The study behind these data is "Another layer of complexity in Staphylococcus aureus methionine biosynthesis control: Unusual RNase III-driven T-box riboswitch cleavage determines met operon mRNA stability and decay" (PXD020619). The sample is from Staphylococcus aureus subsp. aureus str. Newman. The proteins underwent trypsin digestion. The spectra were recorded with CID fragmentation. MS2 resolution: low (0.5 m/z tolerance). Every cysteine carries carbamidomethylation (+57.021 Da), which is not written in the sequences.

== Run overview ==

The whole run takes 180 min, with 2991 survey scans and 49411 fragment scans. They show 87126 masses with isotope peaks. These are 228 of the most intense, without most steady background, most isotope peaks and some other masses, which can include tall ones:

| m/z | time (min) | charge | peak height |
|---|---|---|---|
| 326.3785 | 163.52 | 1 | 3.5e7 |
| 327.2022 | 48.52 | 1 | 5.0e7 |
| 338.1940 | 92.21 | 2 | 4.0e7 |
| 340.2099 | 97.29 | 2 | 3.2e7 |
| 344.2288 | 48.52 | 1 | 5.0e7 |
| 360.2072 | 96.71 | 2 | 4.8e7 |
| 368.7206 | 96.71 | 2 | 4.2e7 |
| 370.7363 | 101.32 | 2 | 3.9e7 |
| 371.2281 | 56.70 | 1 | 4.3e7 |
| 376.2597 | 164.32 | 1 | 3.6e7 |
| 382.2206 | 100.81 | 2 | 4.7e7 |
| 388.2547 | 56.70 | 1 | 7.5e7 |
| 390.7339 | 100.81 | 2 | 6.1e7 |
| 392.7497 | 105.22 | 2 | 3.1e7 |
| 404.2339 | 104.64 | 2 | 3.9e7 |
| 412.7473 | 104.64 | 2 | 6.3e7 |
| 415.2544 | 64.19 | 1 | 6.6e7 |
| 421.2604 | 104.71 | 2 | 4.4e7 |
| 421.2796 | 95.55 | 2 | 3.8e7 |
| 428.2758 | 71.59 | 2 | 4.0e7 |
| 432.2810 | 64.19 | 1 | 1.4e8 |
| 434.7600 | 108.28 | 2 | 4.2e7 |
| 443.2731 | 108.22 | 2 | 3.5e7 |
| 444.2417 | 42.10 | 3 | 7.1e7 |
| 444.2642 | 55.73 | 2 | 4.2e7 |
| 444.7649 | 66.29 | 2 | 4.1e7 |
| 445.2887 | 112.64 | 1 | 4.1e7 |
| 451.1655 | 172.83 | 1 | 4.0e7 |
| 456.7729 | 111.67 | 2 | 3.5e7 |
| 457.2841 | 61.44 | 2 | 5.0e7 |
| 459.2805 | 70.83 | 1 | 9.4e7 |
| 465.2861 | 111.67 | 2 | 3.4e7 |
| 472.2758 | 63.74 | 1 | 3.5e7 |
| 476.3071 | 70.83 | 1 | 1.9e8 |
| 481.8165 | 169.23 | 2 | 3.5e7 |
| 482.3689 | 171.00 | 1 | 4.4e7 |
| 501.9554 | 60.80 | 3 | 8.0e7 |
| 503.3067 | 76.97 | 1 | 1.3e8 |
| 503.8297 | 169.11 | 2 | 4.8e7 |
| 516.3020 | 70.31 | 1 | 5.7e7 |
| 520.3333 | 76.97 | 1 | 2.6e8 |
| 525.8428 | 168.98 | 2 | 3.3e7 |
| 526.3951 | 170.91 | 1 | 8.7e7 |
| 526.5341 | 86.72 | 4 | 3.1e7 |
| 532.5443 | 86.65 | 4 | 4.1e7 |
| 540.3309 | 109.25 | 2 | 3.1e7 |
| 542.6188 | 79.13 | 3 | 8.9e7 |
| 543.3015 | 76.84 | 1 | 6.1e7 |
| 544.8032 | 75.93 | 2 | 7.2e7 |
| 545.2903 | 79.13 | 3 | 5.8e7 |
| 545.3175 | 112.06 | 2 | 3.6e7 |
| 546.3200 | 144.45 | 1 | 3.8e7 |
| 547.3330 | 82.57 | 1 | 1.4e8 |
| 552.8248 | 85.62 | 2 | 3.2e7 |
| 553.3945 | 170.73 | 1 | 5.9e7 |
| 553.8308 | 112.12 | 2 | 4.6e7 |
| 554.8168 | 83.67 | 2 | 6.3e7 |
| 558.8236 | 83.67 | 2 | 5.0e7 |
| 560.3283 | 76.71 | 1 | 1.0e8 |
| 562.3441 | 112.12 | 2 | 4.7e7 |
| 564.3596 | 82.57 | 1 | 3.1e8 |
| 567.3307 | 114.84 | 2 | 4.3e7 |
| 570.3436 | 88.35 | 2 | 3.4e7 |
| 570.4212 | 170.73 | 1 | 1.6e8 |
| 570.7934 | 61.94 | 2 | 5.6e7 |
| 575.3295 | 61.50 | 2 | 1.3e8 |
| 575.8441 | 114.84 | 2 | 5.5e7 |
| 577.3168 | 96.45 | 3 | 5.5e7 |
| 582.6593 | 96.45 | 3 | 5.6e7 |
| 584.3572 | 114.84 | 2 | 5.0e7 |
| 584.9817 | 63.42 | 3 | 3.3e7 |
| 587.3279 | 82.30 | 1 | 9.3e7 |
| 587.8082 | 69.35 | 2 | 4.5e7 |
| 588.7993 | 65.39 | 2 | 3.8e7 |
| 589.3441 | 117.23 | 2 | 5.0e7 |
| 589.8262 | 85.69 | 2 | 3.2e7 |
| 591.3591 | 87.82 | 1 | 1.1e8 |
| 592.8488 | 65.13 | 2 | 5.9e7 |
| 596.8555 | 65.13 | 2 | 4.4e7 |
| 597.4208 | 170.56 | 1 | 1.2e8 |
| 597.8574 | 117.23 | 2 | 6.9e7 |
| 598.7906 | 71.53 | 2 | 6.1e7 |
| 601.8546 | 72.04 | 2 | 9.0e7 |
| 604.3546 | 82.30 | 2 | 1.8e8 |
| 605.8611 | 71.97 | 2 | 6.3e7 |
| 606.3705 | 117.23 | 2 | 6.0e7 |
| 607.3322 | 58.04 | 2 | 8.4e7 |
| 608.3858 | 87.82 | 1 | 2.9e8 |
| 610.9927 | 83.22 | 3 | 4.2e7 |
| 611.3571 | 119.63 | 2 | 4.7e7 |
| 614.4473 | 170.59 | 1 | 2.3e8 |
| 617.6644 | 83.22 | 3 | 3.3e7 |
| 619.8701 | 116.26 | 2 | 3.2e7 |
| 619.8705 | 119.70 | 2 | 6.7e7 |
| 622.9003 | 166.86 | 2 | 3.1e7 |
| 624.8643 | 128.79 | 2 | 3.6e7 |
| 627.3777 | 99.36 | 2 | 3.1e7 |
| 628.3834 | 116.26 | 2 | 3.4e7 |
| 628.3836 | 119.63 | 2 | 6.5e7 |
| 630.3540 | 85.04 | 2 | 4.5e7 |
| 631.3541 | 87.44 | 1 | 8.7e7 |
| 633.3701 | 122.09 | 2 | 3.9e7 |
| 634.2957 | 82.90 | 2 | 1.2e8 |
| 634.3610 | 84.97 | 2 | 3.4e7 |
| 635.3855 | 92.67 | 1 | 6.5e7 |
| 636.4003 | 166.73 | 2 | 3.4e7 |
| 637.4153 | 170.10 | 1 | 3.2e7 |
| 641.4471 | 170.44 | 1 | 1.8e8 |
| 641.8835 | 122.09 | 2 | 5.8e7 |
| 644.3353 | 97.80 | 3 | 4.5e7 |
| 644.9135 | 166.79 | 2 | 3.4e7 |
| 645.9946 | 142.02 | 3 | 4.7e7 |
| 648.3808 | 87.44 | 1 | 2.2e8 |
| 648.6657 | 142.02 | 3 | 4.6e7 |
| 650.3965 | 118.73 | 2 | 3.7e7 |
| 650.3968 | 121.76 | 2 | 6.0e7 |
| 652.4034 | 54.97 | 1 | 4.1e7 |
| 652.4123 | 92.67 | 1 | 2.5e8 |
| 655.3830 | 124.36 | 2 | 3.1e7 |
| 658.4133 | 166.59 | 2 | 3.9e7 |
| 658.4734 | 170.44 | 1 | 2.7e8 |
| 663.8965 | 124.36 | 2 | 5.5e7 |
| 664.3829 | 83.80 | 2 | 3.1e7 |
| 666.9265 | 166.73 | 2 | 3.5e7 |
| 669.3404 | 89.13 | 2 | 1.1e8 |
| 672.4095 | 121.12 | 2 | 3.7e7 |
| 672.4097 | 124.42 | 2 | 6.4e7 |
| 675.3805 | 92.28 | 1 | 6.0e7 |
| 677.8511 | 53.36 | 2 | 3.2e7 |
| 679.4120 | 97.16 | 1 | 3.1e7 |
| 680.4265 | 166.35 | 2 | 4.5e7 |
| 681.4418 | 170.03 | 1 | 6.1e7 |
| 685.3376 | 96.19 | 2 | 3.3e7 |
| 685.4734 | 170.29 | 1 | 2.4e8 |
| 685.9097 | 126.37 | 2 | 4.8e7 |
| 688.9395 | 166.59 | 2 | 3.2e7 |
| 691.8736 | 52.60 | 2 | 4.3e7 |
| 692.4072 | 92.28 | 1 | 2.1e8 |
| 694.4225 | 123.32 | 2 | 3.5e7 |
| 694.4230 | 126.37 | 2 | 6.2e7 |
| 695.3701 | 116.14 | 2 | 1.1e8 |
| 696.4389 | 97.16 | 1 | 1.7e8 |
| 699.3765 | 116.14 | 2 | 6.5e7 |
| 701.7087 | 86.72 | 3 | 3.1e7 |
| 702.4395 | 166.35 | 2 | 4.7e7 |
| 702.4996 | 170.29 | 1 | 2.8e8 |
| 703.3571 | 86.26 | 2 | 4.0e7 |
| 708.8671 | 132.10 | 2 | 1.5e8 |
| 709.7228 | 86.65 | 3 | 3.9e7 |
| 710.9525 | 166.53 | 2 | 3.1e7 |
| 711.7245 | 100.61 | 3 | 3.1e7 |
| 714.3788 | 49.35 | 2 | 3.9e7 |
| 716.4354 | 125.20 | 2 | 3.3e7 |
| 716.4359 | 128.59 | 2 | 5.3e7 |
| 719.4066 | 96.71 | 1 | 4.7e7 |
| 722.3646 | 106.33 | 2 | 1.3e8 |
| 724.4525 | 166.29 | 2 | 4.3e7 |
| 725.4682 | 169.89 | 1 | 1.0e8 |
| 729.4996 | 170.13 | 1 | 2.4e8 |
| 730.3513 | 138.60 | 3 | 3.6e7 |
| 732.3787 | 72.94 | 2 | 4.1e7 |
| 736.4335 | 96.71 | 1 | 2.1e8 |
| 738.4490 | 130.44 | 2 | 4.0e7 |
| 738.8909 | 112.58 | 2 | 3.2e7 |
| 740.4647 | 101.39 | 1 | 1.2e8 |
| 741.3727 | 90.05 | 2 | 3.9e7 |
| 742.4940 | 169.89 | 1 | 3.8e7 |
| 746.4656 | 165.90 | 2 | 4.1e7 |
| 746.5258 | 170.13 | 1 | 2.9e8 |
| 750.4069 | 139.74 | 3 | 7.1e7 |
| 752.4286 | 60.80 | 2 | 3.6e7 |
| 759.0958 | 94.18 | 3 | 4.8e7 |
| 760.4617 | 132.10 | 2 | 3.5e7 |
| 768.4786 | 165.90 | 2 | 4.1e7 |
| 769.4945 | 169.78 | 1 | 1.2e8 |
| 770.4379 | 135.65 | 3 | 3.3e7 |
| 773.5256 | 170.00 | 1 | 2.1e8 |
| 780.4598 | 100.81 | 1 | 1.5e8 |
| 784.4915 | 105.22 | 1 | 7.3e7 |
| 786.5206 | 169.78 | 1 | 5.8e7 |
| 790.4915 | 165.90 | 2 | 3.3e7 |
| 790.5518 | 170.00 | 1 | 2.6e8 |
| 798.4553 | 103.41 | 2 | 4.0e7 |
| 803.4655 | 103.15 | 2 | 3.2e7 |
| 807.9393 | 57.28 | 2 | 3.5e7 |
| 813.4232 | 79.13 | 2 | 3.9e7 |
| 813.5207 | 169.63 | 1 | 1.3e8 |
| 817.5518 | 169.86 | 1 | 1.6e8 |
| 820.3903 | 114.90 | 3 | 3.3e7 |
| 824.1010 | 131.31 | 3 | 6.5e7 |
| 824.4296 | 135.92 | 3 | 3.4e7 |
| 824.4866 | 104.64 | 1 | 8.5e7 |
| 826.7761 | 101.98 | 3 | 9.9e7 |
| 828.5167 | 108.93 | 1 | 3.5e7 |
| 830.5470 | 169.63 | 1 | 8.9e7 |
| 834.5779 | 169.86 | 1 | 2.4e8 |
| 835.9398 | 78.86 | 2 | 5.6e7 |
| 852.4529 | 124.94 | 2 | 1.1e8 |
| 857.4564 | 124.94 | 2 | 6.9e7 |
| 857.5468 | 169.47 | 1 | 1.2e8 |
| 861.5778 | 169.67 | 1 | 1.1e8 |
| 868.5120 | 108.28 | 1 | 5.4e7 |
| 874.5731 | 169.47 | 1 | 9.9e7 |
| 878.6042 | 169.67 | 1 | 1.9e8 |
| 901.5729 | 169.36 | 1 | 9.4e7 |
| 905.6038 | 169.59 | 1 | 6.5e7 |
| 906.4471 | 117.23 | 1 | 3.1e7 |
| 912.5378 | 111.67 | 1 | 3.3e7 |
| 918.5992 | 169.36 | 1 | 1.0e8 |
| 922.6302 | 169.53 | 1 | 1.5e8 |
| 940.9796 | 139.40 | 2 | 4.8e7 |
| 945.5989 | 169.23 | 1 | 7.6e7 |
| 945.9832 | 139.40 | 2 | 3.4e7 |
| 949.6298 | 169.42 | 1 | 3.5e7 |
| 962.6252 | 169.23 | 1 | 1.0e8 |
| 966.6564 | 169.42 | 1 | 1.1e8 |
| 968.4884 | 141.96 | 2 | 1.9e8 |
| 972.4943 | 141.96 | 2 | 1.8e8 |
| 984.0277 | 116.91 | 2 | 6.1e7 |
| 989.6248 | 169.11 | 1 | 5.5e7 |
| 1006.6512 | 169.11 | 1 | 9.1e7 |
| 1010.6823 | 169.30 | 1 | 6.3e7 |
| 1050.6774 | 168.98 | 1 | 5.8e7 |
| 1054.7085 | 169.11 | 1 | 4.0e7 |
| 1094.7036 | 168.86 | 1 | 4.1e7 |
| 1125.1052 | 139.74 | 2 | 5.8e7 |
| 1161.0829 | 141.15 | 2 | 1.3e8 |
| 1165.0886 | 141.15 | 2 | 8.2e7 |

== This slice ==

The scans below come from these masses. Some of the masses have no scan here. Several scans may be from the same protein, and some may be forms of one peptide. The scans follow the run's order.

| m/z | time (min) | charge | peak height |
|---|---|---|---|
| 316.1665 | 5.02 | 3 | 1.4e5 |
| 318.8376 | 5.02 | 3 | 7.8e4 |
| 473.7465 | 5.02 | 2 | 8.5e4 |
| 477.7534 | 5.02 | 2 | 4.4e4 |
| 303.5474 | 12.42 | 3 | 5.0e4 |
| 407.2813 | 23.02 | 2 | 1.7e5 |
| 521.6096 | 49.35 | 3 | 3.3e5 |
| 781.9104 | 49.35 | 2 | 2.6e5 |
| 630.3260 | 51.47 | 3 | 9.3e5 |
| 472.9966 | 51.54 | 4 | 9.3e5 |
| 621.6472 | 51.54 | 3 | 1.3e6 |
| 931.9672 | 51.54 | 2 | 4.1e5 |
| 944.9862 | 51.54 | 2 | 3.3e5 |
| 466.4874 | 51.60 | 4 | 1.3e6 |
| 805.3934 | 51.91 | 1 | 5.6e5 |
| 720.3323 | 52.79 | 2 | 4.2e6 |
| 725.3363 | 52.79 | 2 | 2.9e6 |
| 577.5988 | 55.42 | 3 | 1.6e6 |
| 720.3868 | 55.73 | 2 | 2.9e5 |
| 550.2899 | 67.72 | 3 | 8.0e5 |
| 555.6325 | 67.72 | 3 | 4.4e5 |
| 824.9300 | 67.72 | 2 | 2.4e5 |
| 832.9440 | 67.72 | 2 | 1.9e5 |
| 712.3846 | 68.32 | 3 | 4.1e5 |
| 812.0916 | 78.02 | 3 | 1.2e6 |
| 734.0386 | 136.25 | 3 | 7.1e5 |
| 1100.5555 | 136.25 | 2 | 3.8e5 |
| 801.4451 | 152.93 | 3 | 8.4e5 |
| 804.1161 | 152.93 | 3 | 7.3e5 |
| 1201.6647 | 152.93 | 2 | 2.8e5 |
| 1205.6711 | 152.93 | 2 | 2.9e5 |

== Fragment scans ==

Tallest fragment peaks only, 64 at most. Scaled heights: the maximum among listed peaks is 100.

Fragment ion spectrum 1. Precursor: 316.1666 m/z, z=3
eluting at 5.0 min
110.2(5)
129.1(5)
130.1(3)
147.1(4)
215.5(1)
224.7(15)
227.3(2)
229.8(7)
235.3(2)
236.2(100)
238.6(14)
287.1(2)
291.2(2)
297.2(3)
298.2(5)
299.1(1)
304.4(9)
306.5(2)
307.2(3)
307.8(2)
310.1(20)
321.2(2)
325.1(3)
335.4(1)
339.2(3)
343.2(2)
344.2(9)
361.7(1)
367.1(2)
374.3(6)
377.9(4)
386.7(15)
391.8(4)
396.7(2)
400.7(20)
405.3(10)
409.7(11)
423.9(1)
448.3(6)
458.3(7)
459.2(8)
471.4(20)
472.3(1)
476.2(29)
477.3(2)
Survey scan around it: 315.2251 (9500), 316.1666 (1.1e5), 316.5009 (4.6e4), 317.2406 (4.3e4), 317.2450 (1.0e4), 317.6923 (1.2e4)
Top hit: HSNHPGGIK [high]
Source protein: Large ribosomal subunit protein uL13 (rplM, A6QJ60)
Fragment assignments: [(147.1, "y(1)"), (236.2, "y(5)(2+)"), (238.6, "b(4)(2+)"), (310.1, "prec-18(3+)"), (339.2, "b(3)"), (344.2, "b(7)(2+)"), (374.3, "y(4)"), (400.7, "b(8)(2+)"), (405.3, "y(8)(2+)"), (458.3, "b(4)-18"), (459.2, "b(4)-17"), (471.4, "y(5)"), (472.3, "y(5) M+1"), (476.2, "b(4)"), (477.3, "b(4) M+1")]

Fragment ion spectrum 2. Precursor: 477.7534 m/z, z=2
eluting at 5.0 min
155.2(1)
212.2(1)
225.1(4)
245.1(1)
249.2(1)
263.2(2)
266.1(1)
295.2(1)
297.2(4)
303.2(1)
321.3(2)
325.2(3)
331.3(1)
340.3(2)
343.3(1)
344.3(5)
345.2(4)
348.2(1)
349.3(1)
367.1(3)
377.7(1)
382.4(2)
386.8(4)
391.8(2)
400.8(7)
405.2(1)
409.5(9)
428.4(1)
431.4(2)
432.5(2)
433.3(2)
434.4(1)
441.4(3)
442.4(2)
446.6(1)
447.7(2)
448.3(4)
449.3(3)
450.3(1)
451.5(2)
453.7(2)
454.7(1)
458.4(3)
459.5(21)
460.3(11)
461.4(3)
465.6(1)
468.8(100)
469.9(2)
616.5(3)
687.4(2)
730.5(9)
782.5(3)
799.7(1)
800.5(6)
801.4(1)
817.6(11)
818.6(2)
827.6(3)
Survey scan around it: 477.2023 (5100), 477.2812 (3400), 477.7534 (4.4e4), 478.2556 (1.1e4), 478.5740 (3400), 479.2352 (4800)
Top hit: HSNHPGGIK[Label:13C(6)15N(2)] [high]
Source protein: Large ribosomal subunit protein uL13 (rplM, A6QJ60)
Fragment assignments: [(225.1, "b(2)"), (325.2, "y(3)"), (344.3, "b(7)(2+)"), (409.5, "y(8)(2+)"), (448.3, "a(4)"), (458.4, "b(4)-18"), (468.8, "prec-18(2+)"), (616.5, "y(6)"), (730.5, "y(7)"), (782.5, "b(8)-18"), (817.6, "y(8)"), (818.6, "y(8) M+1")]

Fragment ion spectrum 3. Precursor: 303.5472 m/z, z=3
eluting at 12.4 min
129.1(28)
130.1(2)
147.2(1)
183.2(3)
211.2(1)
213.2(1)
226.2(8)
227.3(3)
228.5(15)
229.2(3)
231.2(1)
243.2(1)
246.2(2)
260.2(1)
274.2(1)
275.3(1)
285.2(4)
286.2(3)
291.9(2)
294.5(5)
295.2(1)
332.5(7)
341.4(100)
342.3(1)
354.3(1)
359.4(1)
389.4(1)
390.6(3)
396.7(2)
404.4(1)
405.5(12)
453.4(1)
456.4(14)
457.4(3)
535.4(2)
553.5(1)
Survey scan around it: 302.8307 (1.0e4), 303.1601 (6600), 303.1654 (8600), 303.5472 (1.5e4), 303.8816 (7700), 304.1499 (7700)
Top hit: VKPKPIVK [high]
Source protein: Protein translocase subunit SecA 1 (secA1, A6QF62)
Fragment assignments: [(129.1, "y(1)-18"), (341.4, "y(6)(2+)"), (405.5, "y(7)(2+)"), (456.4, "y(4)"), (457.4, "y(4) M+1")]

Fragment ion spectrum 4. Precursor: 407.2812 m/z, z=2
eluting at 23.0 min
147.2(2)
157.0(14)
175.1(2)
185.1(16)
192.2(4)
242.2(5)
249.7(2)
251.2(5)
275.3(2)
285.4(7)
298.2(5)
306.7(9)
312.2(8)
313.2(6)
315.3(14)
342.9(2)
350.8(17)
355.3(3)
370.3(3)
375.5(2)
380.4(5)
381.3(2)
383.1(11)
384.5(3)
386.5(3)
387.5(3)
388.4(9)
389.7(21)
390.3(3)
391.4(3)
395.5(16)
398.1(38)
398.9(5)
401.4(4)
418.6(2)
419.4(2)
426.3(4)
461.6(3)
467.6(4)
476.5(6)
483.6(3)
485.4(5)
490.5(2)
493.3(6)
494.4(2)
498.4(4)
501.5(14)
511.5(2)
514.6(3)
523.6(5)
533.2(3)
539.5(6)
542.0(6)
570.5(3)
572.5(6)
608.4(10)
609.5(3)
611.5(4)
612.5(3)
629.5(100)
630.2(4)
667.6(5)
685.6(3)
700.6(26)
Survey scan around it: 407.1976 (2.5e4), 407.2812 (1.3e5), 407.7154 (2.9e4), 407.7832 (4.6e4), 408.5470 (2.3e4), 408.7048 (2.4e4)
Top hit: LAGAILKK [high]
Source protein: Phosphate acyltransferase (plsX, A6QGC9)
Fragment assignments: [(147.2, "y(1)"), (185.1, "b(2)"), (242.2, "b(3)"), (275.3, "y(2)"), (315.3, "y(6)(2+)"), (350.8, "y(7)(2+)"), (388.4, "y(3)"), (398.1, "prec-18(2+)"), (426.3, "b(5)"), (501.5, "y(4)"), (539.5, "b(6)"), (572.5, "y(5)"), (629.5, "y(6)"), (667.6, "b(7)"), (700.6, "y(7)")]

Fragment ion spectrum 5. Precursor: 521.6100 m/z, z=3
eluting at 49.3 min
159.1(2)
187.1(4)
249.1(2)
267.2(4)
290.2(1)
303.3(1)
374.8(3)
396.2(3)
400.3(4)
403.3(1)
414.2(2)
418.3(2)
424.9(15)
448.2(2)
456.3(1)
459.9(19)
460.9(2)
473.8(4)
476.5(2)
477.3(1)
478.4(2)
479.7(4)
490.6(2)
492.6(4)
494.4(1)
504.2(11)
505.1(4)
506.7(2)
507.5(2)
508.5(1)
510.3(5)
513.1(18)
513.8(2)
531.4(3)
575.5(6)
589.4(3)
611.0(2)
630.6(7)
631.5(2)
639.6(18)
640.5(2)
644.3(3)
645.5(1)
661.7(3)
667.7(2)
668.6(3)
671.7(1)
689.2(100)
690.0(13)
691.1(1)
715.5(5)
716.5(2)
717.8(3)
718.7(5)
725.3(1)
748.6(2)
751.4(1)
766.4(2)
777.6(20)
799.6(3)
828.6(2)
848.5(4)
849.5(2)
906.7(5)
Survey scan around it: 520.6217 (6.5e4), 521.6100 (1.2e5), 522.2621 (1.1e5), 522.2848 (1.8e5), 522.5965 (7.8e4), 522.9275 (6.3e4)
Top hit: SVVQVEDNIER[Label:13C(6)15N(4)]EK[Label:13C(6)15N(2)] [high]
Source protein: Protein translocase subunit SecA 1 (secA1, A6QF62)
Fragment assignments: [(159.1, "a(2)"), (187.1, "b(2)"), (267.2, "y(2)-17"), (396.2, "b(4)-18"), (459.9, "y(11)(3+)"), (513.1, "b(5)"), (575.5, "y(9)(2+)"), (639.6, "y(10)(2+)"), (689.2, "y(11)(2+)")]

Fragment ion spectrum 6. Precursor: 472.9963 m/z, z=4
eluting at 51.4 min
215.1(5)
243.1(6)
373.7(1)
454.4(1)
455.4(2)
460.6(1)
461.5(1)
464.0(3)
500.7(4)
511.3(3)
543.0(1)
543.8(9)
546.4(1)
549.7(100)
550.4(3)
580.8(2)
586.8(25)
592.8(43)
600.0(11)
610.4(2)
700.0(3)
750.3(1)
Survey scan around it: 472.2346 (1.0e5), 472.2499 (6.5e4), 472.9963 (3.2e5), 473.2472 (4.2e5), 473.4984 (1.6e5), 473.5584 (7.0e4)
Top hit: IEFTGNK[Label:13C(6)15N(2)]ETDK[Label:13C(6)15N(2)]VYYR[Label:13C(6)15N(4)] [high]
Source protein: Large ribosomal subunit protein uL13 (rplM, A6QJ60)
Fragment assignments: [(215.1, "a(2)"), (243.1, "b(2)"), (500.7, "y(12)(3+)"), (511.3, "y(3)"), (543.8, "y(13)-18(3+)"), (549.7, "y(13)(3+)"), (586.8, "y(14)-18(3+)"), (592.8, "y(14)(3+)"), (700.0, "y(11)(2+)")]

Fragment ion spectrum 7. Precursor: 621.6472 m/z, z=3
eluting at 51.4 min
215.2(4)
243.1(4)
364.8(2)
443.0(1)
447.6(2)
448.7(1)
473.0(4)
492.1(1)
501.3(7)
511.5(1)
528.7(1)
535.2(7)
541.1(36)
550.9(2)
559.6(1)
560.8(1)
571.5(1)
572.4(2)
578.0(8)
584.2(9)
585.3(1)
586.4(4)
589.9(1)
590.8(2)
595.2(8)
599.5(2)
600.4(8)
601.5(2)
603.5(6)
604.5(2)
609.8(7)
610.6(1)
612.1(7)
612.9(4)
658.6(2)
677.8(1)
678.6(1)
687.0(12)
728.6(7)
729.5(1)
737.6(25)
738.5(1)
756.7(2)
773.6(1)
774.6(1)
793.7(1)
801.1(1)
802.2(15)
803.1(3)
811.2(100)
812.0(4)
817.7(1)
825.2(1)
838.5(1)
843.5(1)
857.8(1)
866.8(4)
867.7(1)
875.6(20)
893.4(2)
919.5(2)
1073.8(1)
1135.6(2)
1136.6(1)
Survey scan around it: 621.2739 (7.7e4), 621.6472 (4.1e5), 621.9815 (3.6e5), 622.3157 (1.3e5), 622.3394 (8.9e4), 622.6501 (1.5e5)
Relative to scan 6, this peptide measures about 26.04 Da lighter. Shared peaks include scan 6's b(2). Shifted by that mass, divided by the ion's charge: that scan's y(11)(2+) to 687.0, y(13)(3+) to 541.1, y(14)(3+) to 584.2.
Top hit: IEFTGNKETDKVYYR [high]
Source protein: Large ribosomal subunit protein uL13 (rplM, A6QJ60)
Fragment assignments: [(215.2, "a(2)"), (243.1, "b(2)"), (364.8, "y(5)(2+)"), (473.0, "y(7)(2+)"), (501.3, "y(3)"), (541.1, "y(13)(3+)"), (584.2, "y(14)(3+)"), (600.4, "y(4)"), (658.6, "y(10)(2+)"), (687.0, "y(11)(2+)"), (737.6, "y(12)(2+)"), (802.2, "y(13)-18(2+) or y(13)-17(2+)"), (811.2, "y(13)(2+)"), (875.6, "y(14)(2+)"), (1135.6, "b(10)"), (1136.6, "b(10) M+1")]

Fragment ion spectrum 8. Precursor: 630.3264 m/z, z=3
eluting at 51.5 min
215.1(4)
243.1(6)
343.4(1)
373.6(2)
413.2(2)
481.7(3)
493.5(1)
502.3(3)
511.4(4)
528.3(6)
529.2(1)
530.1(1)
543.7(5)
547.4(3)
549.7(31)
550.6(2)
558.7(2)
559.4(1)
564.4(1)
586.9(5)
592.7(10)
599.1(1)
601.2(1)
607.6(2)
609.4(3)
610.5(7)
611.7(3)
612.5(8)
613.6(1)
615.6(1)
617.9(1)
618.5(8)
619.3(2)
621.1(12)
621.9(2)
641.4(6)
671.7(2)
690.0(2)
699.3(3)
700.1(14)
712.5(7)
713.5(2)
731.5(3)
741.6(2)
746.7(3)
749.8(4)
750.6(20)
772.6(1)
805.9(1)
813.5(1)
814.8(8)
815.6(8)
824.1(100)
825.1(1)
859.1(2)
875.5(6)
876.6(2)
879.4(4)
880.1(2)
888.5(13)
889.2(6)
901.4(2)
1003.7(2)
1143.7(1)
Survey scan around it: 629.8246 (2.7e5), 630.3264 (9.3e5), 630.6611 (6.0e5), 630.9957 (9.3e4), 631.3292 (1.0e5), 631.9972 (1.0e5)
The same neutral mass as scan 6, in a different charge state and at about the same time. Shared peaks include scan 6's b(2), y(3), y(11)(2+), y(13)(3+) and y(14)(3+).
Top hit: IEFTGNK[Label:13C(6)15N(2)]ETDK[Label:13C(6)15N(2)]VYYR[Label:13C(6)15N(4)] [high]
Source protein: Large ribosomal subunit protein uL13 (rplM, A6QJ60)
Fragment assignments: [(215.1, "a(2)"), (243.1, "b(2)"), (481.7, "y(7)(2+)"), (511.4, "y(3)"), (549.7, "y(13)(3+)"), (592.7, "y(14)(3+)"), (610.5, "y(4)"), (700.1, "y(11)(2+)"), (746.7, "y(5)"), (750.6, "y(12)(2+)"), (814.8, "y(13)-18(2+)"), (824.1, "y(13)(2+)"), (888.5, "y(14)(2+)")]

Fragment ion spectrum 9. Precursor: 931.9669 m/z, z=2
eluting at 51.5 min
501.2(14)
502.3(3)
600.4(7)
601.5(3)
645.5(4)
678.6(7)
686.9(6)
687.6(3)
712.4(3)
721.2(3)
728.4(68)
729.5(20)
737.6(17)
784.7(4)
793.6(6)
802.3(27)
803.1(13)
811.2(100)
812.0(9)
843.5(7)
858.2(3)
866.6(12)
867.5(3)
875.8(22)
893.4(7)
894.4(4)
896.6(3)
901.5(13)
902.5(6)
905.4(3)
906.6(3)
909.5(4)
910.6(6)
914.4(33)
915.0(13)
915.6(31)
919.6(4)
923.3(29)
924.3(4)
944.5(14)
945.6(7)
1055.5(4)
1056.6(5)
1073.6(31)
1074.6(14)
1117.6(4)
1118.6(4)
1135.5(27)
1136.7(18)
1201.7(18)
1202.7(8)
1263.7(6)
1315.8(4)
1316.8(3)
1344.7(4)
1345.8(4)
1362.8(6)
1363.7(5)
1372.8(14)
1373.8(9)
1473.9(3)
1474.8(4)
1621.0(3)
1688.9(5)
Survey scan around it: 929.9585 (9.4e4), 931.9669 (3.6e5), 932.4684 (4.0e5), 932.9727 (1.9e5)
The same neutral mass as scan 7, at another charge and at about the same time. Shared peaks include that scan's b(10), y(3), y(4), y(11)(2+), y(12)(2+), y(13)(2+) and y(14)(2+).
Top hit: IEFTGNKETDKVYYR [high]
Source protein: Large ribosomal subunit protein uL13 (rplM, A6QJ60)
Fragment assignments: [(501.2, "y(3)"), (502.3, "y(3) M+1"), (600.4, "y(4)"), (645.5, "b(6)-17"), (686.9, "y(11)(2+)"), (728.4, "y(5)"), (729.5, "y(5) M+1"), (737.6, "y(12)(2+)"), (811.2, "y(13)(2+)"), (843.5, "y(6)"), (866.6, "y(14)-18(2+)"), (875.8, "y(14)(2+)"), (901.5, "b(8)-18"), (919.6, "b(8)"), (923.3, "prec-18(2+)"), (944.5, "y(7)"), (945.6, "y(7) M+1"), (1055.5, "y(8)-18"), (1056.6, "y(8)-17"), (1073.6, "y(8)"), (1074.6, "y(8) M+1"), (1117.6, "b(10)-18"), (1118.6, "b(10)-17"), (1135.5, "b(10)"), (1136.7, "b(10) M+1"), (1201.7, "y(9)"), (1202.7, "y(9) M+1"), (1263.7, "b(11)"), (1315.8, "y(10)"), (1316.8, "y(10) M+1"), (1344.7, "b(12)-18"), (1345.8, "b(12)-17"), (1362.8, "b(12)"), (1363.7, "b(12) M+1"), (1372.8, "y(11)"), (1373.8, "y(11) M+1"), (1473.9, "y(12)"), (1621.0, "y(13)"), (1688.9, "b(14)")]

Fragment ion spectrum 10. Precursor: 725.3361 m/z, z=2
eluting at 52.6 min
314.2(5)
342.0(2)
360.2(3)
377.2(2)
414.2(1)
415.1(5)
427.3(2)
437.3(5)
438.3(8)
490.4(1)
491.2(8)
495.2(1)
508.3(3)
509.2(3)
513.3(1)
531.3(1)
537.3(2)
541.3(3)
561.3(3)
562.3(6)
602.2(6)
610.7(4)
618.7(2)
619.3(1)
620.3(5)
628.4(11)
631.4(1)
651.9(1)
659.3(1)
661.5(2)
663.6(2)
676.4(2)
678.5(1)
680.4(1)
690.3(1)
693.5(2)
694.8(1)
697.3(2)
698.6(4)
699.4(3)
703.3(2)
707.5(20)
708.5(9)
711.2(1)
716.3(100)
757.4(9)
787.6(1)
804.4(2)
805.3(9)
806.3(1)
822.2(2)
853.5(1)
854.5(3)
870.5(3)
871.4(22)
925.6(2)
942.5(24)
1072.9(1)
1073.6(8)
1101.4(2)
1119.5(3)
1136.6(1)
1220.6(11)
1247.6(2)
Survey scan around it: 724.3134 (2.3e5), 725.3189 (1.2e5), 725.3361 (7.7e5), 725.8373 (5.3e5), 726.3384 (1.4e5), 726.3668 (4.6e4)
Top hit: QTFMANESNIER[Label:13C(6)15N(4)] [high]
Source protein: Large ribosomal subunit protein uL13 (rplM, A6QJ60)
Fragment assignments: [(314.2, "y(2)"), (360.2, "b(3)-17"), (427.3, "y(3)"), (491.2, "b(4)-17"), (508.3, "b(4)"), (541.3, "y(4)"), (561.3, "b(5)-18"), (562.3, "b(5)-17"), (610.7, "y(10)(2+)"), (628.4, "y(5)"), (716.3, "prec-18(2+)"), (757.4, "y(6)"), (804.4, "b(7)-18"), (805.3, "b(7)-17"), (806.3, "b(7)-17 M+1"), (854.5, "y(7)-17"), (871.4, "y(7)"), (925.6, "y(8)-17"), (942.5, "y(8)"), (1073.6, "y(9)"), (1119.5, "b(10)-17"), (1136.6, "b(10)"), (1220.6, "y(10)")]

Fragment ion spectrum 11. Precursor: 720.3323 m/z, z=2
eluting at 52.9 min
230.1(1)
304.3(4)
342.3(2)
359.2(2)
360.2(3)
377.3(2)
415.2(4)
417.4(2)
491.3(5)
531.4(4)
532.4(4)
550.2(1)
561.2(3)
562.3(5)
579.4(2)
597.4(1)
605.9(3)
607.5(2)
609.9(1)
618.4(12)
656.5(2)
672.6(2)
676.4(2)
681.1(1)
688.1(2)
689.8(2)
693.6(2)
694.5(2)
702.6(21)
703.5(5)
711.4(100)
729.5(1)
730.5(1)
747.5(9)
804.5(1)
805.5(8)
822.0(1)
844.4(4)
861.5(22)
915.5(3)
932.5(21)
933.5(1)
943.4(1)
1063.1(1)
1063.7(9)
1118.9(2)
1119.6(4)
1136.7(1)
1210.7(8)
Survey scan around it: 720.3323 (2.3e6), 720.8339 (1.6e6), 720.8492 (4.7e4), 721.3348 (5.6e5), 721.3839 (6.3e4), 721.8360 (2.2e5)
Against scan 10, this peptide measures about 10.01 Da lighter. Shifted by that mass: that scan's y(2) to 304.3, y(4) to 531.4, y(5) to 618.4, y(6) to 747.5, y(7) to 861.5.
Top hit: QTFMANESNIER [high]
Source protein: Large ribosomal subunit protein uL13 (rplM, A6QJ60)
Fragment assignments: [(304.3, "y(2)"), (360.2, "b(3)-17"), (377.3, "b(3)"), (491.3, "b(4)-17"), (531.4, "y(4)"), (532.4, "y(9)(2+)"), (561.2, "b(5)-18"), (562.3, "b(5)-17"), (579.4, "b(5)"), (605.9, "y(10)(2+)"), (618.4, "y(5)"), (676.4, "b(6)-17"), (693.6, "b(6)"), (711.4, "prec-18(2+)"), (747.5, "y(6)"), (805.5, "b(7)-17"), (844.4, "y(7)-17"), (861.5, "y(7)"), (915.5, "y(8)-17"), (932.5, "y(8)"), (933.5, "y(8) M+1"), (1063.7, "y(9)"), (1119.6, "b(10)-17"), (1210.7, "y(10)")]

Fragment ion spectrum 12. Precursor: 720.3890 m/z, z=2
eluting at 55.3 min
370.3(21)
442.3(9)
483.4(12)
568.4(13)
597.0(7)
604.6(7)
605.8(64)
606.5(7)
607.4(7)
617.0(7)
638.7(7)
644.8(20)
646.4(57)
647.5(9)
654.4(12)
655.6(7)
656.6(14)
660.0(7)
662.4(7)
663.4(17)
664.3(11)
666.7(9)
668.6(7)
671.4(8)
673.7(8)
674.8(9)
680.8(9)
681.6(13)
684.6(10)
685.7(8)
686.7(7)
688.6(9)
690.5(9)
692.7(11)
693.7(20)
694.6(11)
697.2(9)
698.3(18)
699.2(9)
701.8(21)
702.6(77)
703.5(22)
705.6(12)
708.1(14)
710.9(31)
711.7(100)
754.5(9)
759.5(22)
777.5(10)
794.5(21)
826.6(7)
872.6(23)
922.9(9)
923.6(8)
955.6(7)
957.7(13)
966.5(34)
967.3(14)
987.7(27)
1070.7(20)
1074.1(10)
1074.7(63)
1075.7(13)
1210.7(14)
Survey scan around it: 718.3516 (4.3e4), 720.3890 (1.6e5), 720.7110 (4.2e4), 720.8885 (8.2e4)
Top hit: NDK[Label:13C(6)15N(2)]SDLIYISQK[Label:13C(6)15N(2)] [high]
Source protein: Protein translocase subunit SecA 1 (secA1, A6QF62)
Fragment assignments: [(370.3, "y(3)"), (483.4, "y(4)"), (568.4, "b(5)"), (597.0, "y(10)-18(2+)"), (605.8, "y(10)(2+)"), (646.4, "y(5)"), (647.5, "y(5) M+1"), (663.4, "b(6)-18 or y(11)(2+)"), (681.6, "b(6)"), (711.7, "prec-18(2+)"), (759.5, "y(6)"), (777.5, "b(7)-17"), (794.5, "b(7)"), (872.6, "y(7)"), (957.7, "b(8)"), (987.7, "y(8)"), (1070.7, "b(9)"), (1074.7, "y(9)"), (1075.7, "y(9) M+1"), (1210.7, "y(10)")]

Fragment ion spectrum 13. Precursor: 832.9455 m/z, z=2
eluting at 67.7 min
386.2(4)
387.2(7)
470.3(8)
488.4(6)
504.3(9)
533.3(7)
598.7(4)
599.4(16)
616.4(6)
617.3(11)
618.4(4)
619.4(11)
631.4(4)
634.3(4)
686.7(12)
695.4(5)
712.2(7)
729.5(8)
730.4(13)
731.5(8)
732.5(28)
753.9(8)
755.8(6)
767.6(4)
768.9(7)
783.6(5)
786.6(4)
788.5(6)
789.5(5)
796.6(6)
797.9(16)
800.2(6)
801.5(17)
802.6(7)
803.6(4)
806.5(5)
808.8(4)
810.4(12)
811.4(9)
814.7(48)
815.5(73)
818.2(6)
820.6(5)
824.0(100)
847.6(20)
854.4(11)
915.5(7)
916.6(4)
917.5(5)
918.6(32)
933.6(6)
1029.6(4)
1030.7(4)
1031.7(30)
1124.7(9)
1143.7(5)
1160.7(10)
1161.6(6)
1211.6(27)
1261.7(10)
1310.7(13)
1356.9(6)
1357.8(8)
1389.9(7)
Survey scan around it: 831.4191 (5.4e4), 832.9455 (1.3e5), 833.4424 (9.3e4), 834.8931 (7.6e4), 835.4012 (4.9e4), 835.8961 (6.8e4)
Top hit: QFQTELADIDNVK[Label:13C(6)15N(2)]K[Label:13C(6)15N(2)] [high]
Source protein: Protein translocase subunit SecA 1 (secA1, A6QF62)
Fragment assignments: [(386.2, "b(3)-18"), (387.2, "b(3)-17"), (504.3, "y(4)"), (616.4, "b(5)-18"), (617.3, "b(5)-17"), (618.4, "b(5)-17 M+1"), (619.4, "y(5)"), (631.4, "y(11)(2+)"), (634.3, "b(5)"), (695.4, "y(12)(2+)"), (729.5, "b(6)-18"), (730.4, "b(6)-17"), (731.5, "b(6)-17 M+1"), (732.5, "y(6)"), (824.0, "prec-18(2+)"), (847.6, "y(7)"), (915.5, "b(8)-18"), (918.6, "y(8)"), (933.6, "b(8)"), (1029.6, "b(9)-17"), (1031.7, "y(9)"), (1160.7, "y(10)"), (1161.6, "b(10)"), (1261.7, "y(11)"), (1389.9, "y(12)")]

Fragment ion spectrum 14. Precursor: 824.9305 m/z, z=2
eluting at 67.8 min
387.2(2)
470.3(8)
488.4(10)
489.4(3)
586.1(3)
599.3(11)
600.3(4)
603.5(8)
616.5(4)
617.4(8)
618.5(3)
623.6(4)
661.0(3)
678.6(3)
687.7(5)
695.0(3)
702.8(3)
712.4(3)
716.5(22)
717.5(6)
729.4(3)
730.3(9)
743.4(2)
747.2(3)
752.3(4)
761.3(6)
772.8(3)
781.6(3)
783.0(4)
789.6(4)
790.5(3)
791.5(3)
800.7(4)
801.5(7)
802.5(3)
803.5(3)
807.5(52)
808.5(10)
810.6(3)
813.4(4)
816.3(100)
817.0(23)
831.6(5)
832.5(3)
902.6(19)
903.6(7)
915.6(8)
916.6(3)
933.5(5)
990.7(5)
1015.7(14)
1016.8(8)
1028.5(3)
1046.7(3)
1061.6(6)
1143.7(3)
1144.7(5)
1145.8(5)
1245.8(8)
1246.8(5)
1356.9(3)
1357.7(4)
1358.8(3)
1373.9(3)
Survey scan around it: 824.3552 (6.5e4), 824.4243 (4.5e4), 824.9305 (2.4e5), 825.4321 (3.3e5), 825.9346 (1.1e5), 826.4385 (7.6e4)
Compared with scan 13, this peptide measures about 16.03 Da lighter. The peaks in common include that scan's b(8). Moved by the same mass: scan 13's y(4) to 488.4, y(5) to 603.5, y(6) to 716.5, y(7) to 831.6, y(8) to 902.6.
Top hit: QFQTELADIDNVKK [high]
Source protein: Protein translocase subunit SecA 1 (secA1, A6QF62)
Fragment assignments: [(387.2, "b(3)-17"), (470.3, "y(4)-18"), (488.4, "y(4)"), (489.4, "y(4) M+1"), (603.5, "y(5)"), (617.4, "b(5)-17"), (618.5, "b(5)-17 M+1"), (716.5, "y(6)"), (717.5, "y(6) M+1"), (729.4, "b(6)-18"), (730.3, "b(6)-17"), (801.5, "b(7)-17"), (802.5, "b(7)-17 M+1"), (813.4, "y(7)-18"), (816.3, "prec-18(2+)"), (831.6, "y(7)"), (832.5, "y(7) M+1"), (902.6, "y(8)"), (903.6, "y(8) M+1"), (915.6, "b(8)-18"), (933.5, "b(8)"), (1015.7, "y(9)"), (1016.8, "y(9) M+1"), (1046.7, "b(9)"), (1245.8, "y(11)"), (1246.8, "y(11) M+1"), (1357.7, "b(12)-17"), (1358.8, "b(12)-17 M+1"), (1373.9, "y(12)")]

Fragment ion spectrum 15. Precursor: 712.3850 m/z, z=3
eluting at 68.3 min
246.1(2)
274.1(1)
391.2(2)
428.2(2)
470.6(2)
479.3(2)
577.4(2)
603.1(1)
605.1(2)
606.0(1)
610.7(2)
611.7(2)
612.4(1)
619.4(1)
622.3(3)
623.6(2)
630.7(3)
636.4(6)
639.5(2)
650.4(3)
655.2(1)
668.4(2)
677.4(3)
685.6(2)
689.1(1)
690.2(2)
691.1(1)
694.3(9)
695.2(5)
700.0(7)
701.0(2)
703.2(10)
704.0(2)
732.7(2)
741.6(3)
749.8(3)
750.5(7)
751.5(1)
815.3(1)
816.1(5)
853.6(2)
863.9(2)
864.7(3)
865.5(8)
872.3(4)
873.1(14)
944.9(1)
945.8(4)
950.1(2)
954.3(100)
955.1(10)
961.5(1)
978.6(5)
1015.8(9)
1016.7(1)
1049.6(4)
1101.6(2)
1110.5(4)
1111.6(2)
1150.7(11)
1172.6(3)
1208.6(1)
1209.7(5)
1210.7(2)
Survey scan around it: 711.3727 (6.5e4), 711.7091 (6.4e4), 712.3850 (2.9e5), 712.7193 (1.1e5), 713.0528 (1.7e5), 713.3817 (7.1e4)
Top hit: NIYNMTVTQIPTNK[Label:13C(6)15N(2)]PVQR[Label:13C(6)15N(4)] [fairly high]
Source protein: Protein translocase subunit SecA 1 (secA1, A6QF62)
Fragment assignments: [(479.3, "y(8)(2+)"), (636.4, "b(5)"), (650.4, "y(11)(2+)"), (700.0, "y(12)(2+)"), (750.5, "y(13)(2+)"), (816.1, "y(14)(2+)"), (873.1, "y(15)(2+)"), (954.3, "y(16)(2+)"), (1150.7, "a(10)")]

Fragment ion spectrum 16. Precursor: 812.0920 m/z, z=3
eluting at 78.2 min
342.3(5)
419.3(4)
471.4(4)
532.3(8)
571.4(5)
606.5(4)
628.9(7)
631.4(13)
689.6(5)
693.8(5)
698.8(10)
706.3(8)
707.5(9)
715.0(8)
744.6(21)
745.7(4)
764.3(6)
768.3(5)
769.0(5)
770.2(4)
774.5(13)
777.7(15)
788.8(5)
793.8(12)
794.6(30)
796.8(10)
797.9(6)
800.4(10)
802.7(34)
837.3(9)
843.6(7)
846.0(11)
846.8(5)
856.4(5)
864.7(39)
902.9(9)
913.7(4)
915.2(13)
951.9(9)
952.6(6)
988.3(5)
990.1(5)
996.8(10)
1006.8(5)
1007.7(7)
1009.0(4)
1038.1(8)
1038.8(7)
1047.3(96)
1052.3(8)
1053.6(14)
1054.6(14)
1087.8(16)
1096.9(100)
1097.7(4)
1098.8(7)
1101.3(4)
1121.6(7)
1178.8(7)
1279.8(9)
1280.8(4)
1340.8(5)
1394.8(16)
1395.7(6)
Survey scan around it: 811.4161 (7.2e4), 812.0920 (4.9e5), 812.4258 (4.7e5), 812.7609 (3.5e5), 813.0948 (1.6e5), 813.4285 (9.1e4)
Top hit: NKVTYTPHVDTGDYVIVINASK [high]
Source protein: Large ribosomal subunit protein uL13 (rplM, A6QJ60)
Fragment assignments: [(342.3, "b(3)"), (419.3, "y(4)"), (532.3, "y(5)"), (606.5, "b(5)"), (628.9, "b(11)(2+)"), (631.4, "y(6)"), (698.8, "y(19)(3+)"), (707.5, "b(6)"), (715.0, "b(13)(2+)"), (744.6, "y(7)"), (745.7, "y(7) M+1"), (774.5, "y(21)(3+)"), (796.8, "b(14)(2+)"), (843.6, "y(8)"), (846.0, "b(15)(2+)"), (864.7, "y(16)(2+)"), (902.9, "b(16)(2+)"), (915.2, "y(17)(2+)"), (951.9, "b(17)(2+)"), (996.8, "y(18)(2+)"), (1006.8, "y(9)"), (1038.1, "y(19)-18(2+)"), (1047.3, "y(19)(2+)"), (1087.8, "y(20)-18(2+)"), (1096.9, "y(20)(2+)"), (1101.3, "b(20)(2+)"), (1121.6, "y(10)"), (1178.8, "y(11)"), (1279.8, "y(12)"), (1280.8, "y(12) M+1"), (1394.8, "y(13)"), (1395.7, "y(13) M+1")]

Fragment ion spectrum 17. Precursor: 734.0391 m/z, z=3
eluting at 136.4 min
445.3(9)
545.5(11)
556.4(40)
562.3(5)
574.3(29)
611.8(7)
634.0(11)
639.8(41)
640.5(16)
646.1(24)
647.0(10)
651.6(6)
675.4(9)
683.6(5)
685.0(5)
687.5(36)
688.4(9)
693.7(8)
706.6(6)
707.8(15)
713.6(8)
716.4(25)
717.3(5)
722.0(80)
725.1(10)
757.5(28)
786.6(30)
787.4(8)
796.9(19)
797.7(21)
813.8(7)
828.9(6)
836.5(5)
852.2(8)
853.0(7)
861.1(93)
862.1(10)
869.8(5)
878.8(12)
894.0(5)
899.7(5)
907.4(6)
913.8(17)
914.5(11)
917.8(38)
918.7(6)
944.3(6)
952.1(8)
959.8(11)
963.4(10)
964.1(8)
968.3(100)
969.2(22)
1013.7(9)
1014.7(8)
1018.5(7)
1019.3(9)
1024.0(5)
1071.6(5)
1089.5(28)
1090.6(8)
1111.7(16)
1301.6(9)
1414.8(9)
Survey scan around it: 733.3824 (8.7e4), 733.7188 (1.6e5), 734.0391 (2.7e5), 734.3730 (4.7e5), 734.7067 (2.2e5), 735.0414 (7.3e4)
Top hit: LAIDMMGGDNAPDIVLEAVQK [high]
Source protein: Phosphate acyltransferase (plsX, A6QGC9)
Fragment assignments: [(445.3, "y(4)"), (545.5, "b(11)(2+)"), (556.4, "y(10)(2+)"), (574.3, "y(5)"), (651.6, "b(13)(2+)"), (675.4, "b(6)"), (687.5, "y(6)"), (688.4, "y(6) M+1"), (706.6, "y(13)(2+)"), (707.8, "b(14)(2+)"), (757.5, "b(15)(2+)"), (786.6, "y(7)"), (787.4, "y(7) M+1"), (828.9, "y(16)(2+)"), (878.8, "b(17)(2+)"), (899.7, "y(8)"), (952.1, "y(18)(2+)"), (963.4, "b(19)(2+)"), (1018.5, "b(10)"), (1071.6, "b(11)-18"), (1089.5, "b(11)"), (1090.6, "b(11) M+1"), (1111.7, "y(10)"), (1301.6, "b(13)"), (1414.8, "b(14)")]

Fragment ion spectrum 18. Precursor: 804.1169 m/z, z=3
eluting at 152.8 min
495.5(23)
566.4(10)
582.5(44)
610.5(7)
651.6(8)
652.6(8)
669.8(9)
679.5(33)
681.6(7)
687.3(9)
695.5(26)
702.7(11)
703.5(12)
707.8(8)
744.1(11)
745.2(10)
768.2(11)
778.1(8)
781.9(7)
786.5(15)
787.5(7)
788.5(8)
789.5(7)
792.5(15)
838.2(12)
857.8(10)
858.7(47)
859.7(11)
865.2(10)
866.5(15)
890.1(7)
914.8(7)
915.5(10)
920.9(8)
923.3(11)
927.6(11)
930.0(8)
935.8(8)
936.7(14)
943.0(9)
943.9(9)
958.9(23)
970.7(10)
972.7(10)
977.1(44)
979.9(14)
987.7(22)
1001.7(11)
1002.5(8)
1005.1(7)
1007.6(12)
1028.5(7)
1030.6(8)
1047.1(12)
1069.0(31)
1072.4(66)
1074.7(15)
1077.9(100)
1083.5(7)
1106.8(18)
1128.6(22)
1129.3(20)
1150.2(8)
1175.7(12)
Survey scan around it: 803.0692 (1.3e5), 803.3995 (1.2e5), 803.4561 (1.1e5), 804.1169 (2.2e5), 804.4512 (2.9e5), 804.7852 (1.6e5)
Top hit: AGQPVLLGTVAVETSEYISNLLK[Label:13C(6)15N(2)] [high]
Source protein: Protein translocase subunit SecA 1 (secA1, A6QF62)
Fragment assignments: [(495.5, "y(4)"), (566.4, "b(6)"), (582.5, "y(5)"), (679.5, "b(7)"), (695.5, "y(6)"), (702.7, "y(12)(2+)"), (703.5, "b(15)-18(2+)"), (768.2, "b(16)-18(2+)"), (838.2, "y(15)(2+)"), (858.7, "y(7)"), (859.7, "y(7) M+1"), (866.5, "y(16)(2+)"), (923.3, "y(17)(2+)"), (936.7, "b(10)"), (958.9, "b(19)(2+)"), (970.7, "y(8)-17 or y(18)-18(2+)"), (979.9, "y(18)(2+)"), (987.7, "y(8)"), (1007.6, "b(11)"), (1072.4, "b(21)(2+)"), (1074.7, "y(9)"), (1077.9, "y(20)(2+)"), (1106.8, "b(12)"), (1175.7, "y(10)")]

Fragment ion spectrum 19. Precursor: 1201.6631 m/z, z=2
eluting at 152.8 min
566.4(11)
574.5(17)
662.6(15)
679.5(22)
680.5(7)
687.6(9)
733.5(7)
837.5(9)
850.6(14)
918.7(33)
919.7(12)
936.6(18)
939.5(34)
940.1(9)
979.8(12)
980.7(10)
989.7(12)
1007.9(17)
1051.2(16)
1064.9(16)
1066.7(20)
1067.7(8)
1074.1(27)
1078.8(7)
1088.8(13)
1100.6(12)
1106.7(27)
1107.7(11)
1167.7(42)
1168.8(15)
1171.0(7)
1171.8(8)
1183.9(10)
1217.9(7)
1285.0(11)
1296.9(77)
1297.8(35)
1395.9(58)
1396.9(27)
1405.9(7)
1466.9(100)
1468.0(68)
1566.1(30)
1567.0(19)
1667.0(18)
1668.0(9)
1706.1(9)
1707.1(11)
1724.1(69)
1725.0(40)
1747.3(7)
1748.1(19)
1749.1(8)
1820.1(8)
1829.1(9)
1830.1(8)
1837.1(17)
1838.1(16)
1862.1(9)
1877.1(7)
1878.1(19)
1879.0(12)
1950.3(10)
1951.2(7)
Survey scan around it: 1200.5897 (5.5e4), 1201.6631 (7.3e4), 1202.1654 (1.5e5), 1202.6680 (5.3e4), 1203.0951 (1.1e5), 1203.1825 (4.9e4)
Relative to scan 18, the neutral mass is about 8.02 Da lighter. Shared peaks include that scan's b(6), b(7), b(10), b(11) and b(12). Moved by the same mass: scan 18's y(5) to 574.5, y(6) to 687.6, y(7) to 850.6, y(8) to 979.8, y(9) to 1066.7.
Top hit: AGQPVLLGTVAVETSEYISNLLK [high]
Source protein: Protein translocase subunit SecA 1 (secA1, A6QF62)
Fragment assignments: [(566.4, "b(6)"), (574.5, "y(5)"), (662.6, "b(7)-17"), (679.5, "b(7)"), (680.5, "b(7) M+1"), (687.6, "y(6)"), (837.5, "b(9)"), (850.6, "y(7)"), (918.7, "b(10)-18"), (936.6, "b(10)"), (979.8, "y(8)"), (989.7, "b(11)-18"), (1007.9, "b(11)"), (1064.9, "y(20)-18(2+)"), (1066.7, "y(9)"), (1067.7, "y(9) M+1"), (1074.1, "y(20)(2+)"), (1078.8, "a(12)"), (1088.8, "b(12)-18"), (1106.7, "b(12)"), (1107.7, "b(12) M+1"), (1167.7, "y(10)"), (1168.8, "y(10) M+1"), (1217.9, "b(13)-18"), (1296.9, "y(11)"), (1297.8, "y(11) M+1"), (1395.9, "y(12)"), (1396.9, "y(12) M+1"), (1405.9, "b(15)-18"), (1466.9, "y(13)"), (1468.0, "y(13) M+1"), (1566.1, "y(14)"), (1567.0, "y(14) M+1"), (1667.0, "y(15)"), (1668.0, "y(15) M+1"), (1706.1, "y(16)-18"), (1707.1, "y(16)-17"), (1724.1, "y(16)"), (1725.0, "y(16) M+1"), (1820.1, "y(17)-17"), (1829.1, "b(18)"), (1830.1, "b(18) M+1"), (1837.1, "y(17)"), (1838.1, "y(17) M+1"), (1950.3, "y(18)"), (1951.2, "y(18) M+1")]

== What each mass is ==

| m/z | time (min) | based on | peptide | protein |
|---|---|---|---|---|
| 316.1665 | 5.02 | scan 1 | HSNHPGGIK | rplM |
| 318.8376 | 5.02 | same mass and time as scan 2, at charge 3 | HSNHPGGIK[Label:13C(6)15N(2)] | rplM |
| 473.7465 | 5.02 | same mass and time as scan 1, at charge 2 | HSNHPGGIK | rplM |
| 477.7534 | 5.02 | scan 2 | HSNHPGGIK[Label:13C(6)15N(2)] | rplM |
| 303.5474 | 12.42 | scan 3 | VKPKPIVK | secA1 |
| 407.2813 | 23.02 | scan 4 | LAGAILKK | plsX |
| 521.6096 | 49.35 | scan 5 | SVVQVEDNIER[Label:13C(6)15N(4)]EK[Label:13C(6)15N(2)] | secA1 |
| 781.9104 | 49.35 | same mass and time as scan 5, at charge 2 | SVVQVEDNIER[Label:13C(6)15N(4)]EK[Label:13C(6)15N(2)] | secA1 |
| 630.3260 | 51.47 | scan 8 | IEFTGNK[Label:13C(6)15N(2)]ETDK[Label:13C(6)15N(2)]VYYR[Label:13C(6)15N(4)] | rplM |
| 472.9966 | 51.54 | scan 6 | IEFTGNK[Label:13C(6)15N(2)]ETDK[Label:13C(6)15N(2)]VYYR[Label:13C(6)15N(4)] | rplM |
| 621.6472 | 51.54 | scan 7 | IEFTGNKETDKVYYR | rplM |
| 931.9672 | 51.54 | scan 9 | IEFTGNKETDKVYYR | rplM |
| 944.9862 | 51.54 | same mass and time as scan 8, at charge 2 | IEFTGNK[Label:13C(6)15N(2)]ETDK[Label:13C(6)15N(2)]VYYR[Label:13C(6)15N(4)] | rplM |
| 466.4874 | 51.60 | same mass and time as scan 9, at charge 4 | IEFTGNKETDKVYYR | rplM |
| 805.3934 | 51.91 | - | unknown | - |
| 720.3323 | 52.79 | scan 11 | QTFMANESNIER | rplM |
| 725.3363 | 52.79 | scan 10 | QTFMANESNIER[Label:13C(6)15N(4)] | rplM |
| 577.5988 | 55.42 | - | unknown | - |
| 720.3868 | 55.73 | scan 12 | NDK[Label:13C(6)15N(2)]SDLIYISQK[Label:13C(6)15N(2)] | secA1 |
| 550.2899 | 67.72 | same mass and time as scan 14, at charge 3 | QFQTELADIDNVKK | secA1 |
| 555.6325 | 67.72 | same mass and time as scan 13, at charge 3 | QFQTELADIDNVK[Label:13C(6)15N(2)]K[Label:13C(6)15N(2)] | secA1 |
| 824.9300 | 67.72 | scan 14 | QFQTELADIDNVKK | secA1 |
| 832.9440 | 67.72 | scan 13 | QFQTELADIDNVK[Label:13C(6)15N(2)]K[Label:13C(6)15N(2)] | secA1 |
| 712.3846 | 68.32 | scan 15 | NIYNMTVTQIPTNK[Label:13C(6)15N(2)]PVQR[Label:13C(6)15N(4)] | secA1 |
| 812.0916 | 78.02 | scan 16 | NKVTYTPHVDTGDYVIVINASK | rplM |
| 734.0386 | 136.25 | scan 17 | LAIDMMGGDNAPDIVLEAVQK | plsX |
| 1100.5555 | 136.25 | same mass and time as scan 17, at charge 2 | LAIDMMGGDNAPDIVLEAVQK | plsX |
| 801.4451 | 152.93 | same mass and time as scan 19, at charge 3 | AGQPVLLGTVAVETSEYISNLLK | secA1 |
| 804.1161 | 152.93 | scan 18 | AGQPVLLGTVAVETSEYISNLLK[Label:13C(6)15N(2)] | secA1 |
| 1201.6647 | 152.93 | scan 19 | AGQPVLLGTVAVETSEYISNLLK | secA1 |
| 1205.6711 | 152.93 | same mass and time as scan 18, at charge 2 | AGQPVLLGTVAVETSEYISNLLK[Label:13C(6)15N(2)] | secA1 |

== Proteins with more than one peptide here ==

- Scans 1, 2, 6, 7, 8, 9, 10, 11 and 16: 4 peptides of Large ribosomal subunit protein uL13 (rplM, A6QJ60). These scans cover residues 3-14 and 41-86 of its 145 residues.
- Scans 3, 5, 12, 13, 14, 15, 18 and 19: 6 peptides of Protein translocase subunit SecA 1 (secA1, A6QF62). These scans cover residues 46-59, 389-418, 434-456, 781-793 and 812-819 of its 843 residues.
- Scans 4 and 17: 2 peptides of Phosphate acyltransferase (plsX, A6QGC9). These scans cover residues 4-24 and 255-262 of its 328 residues.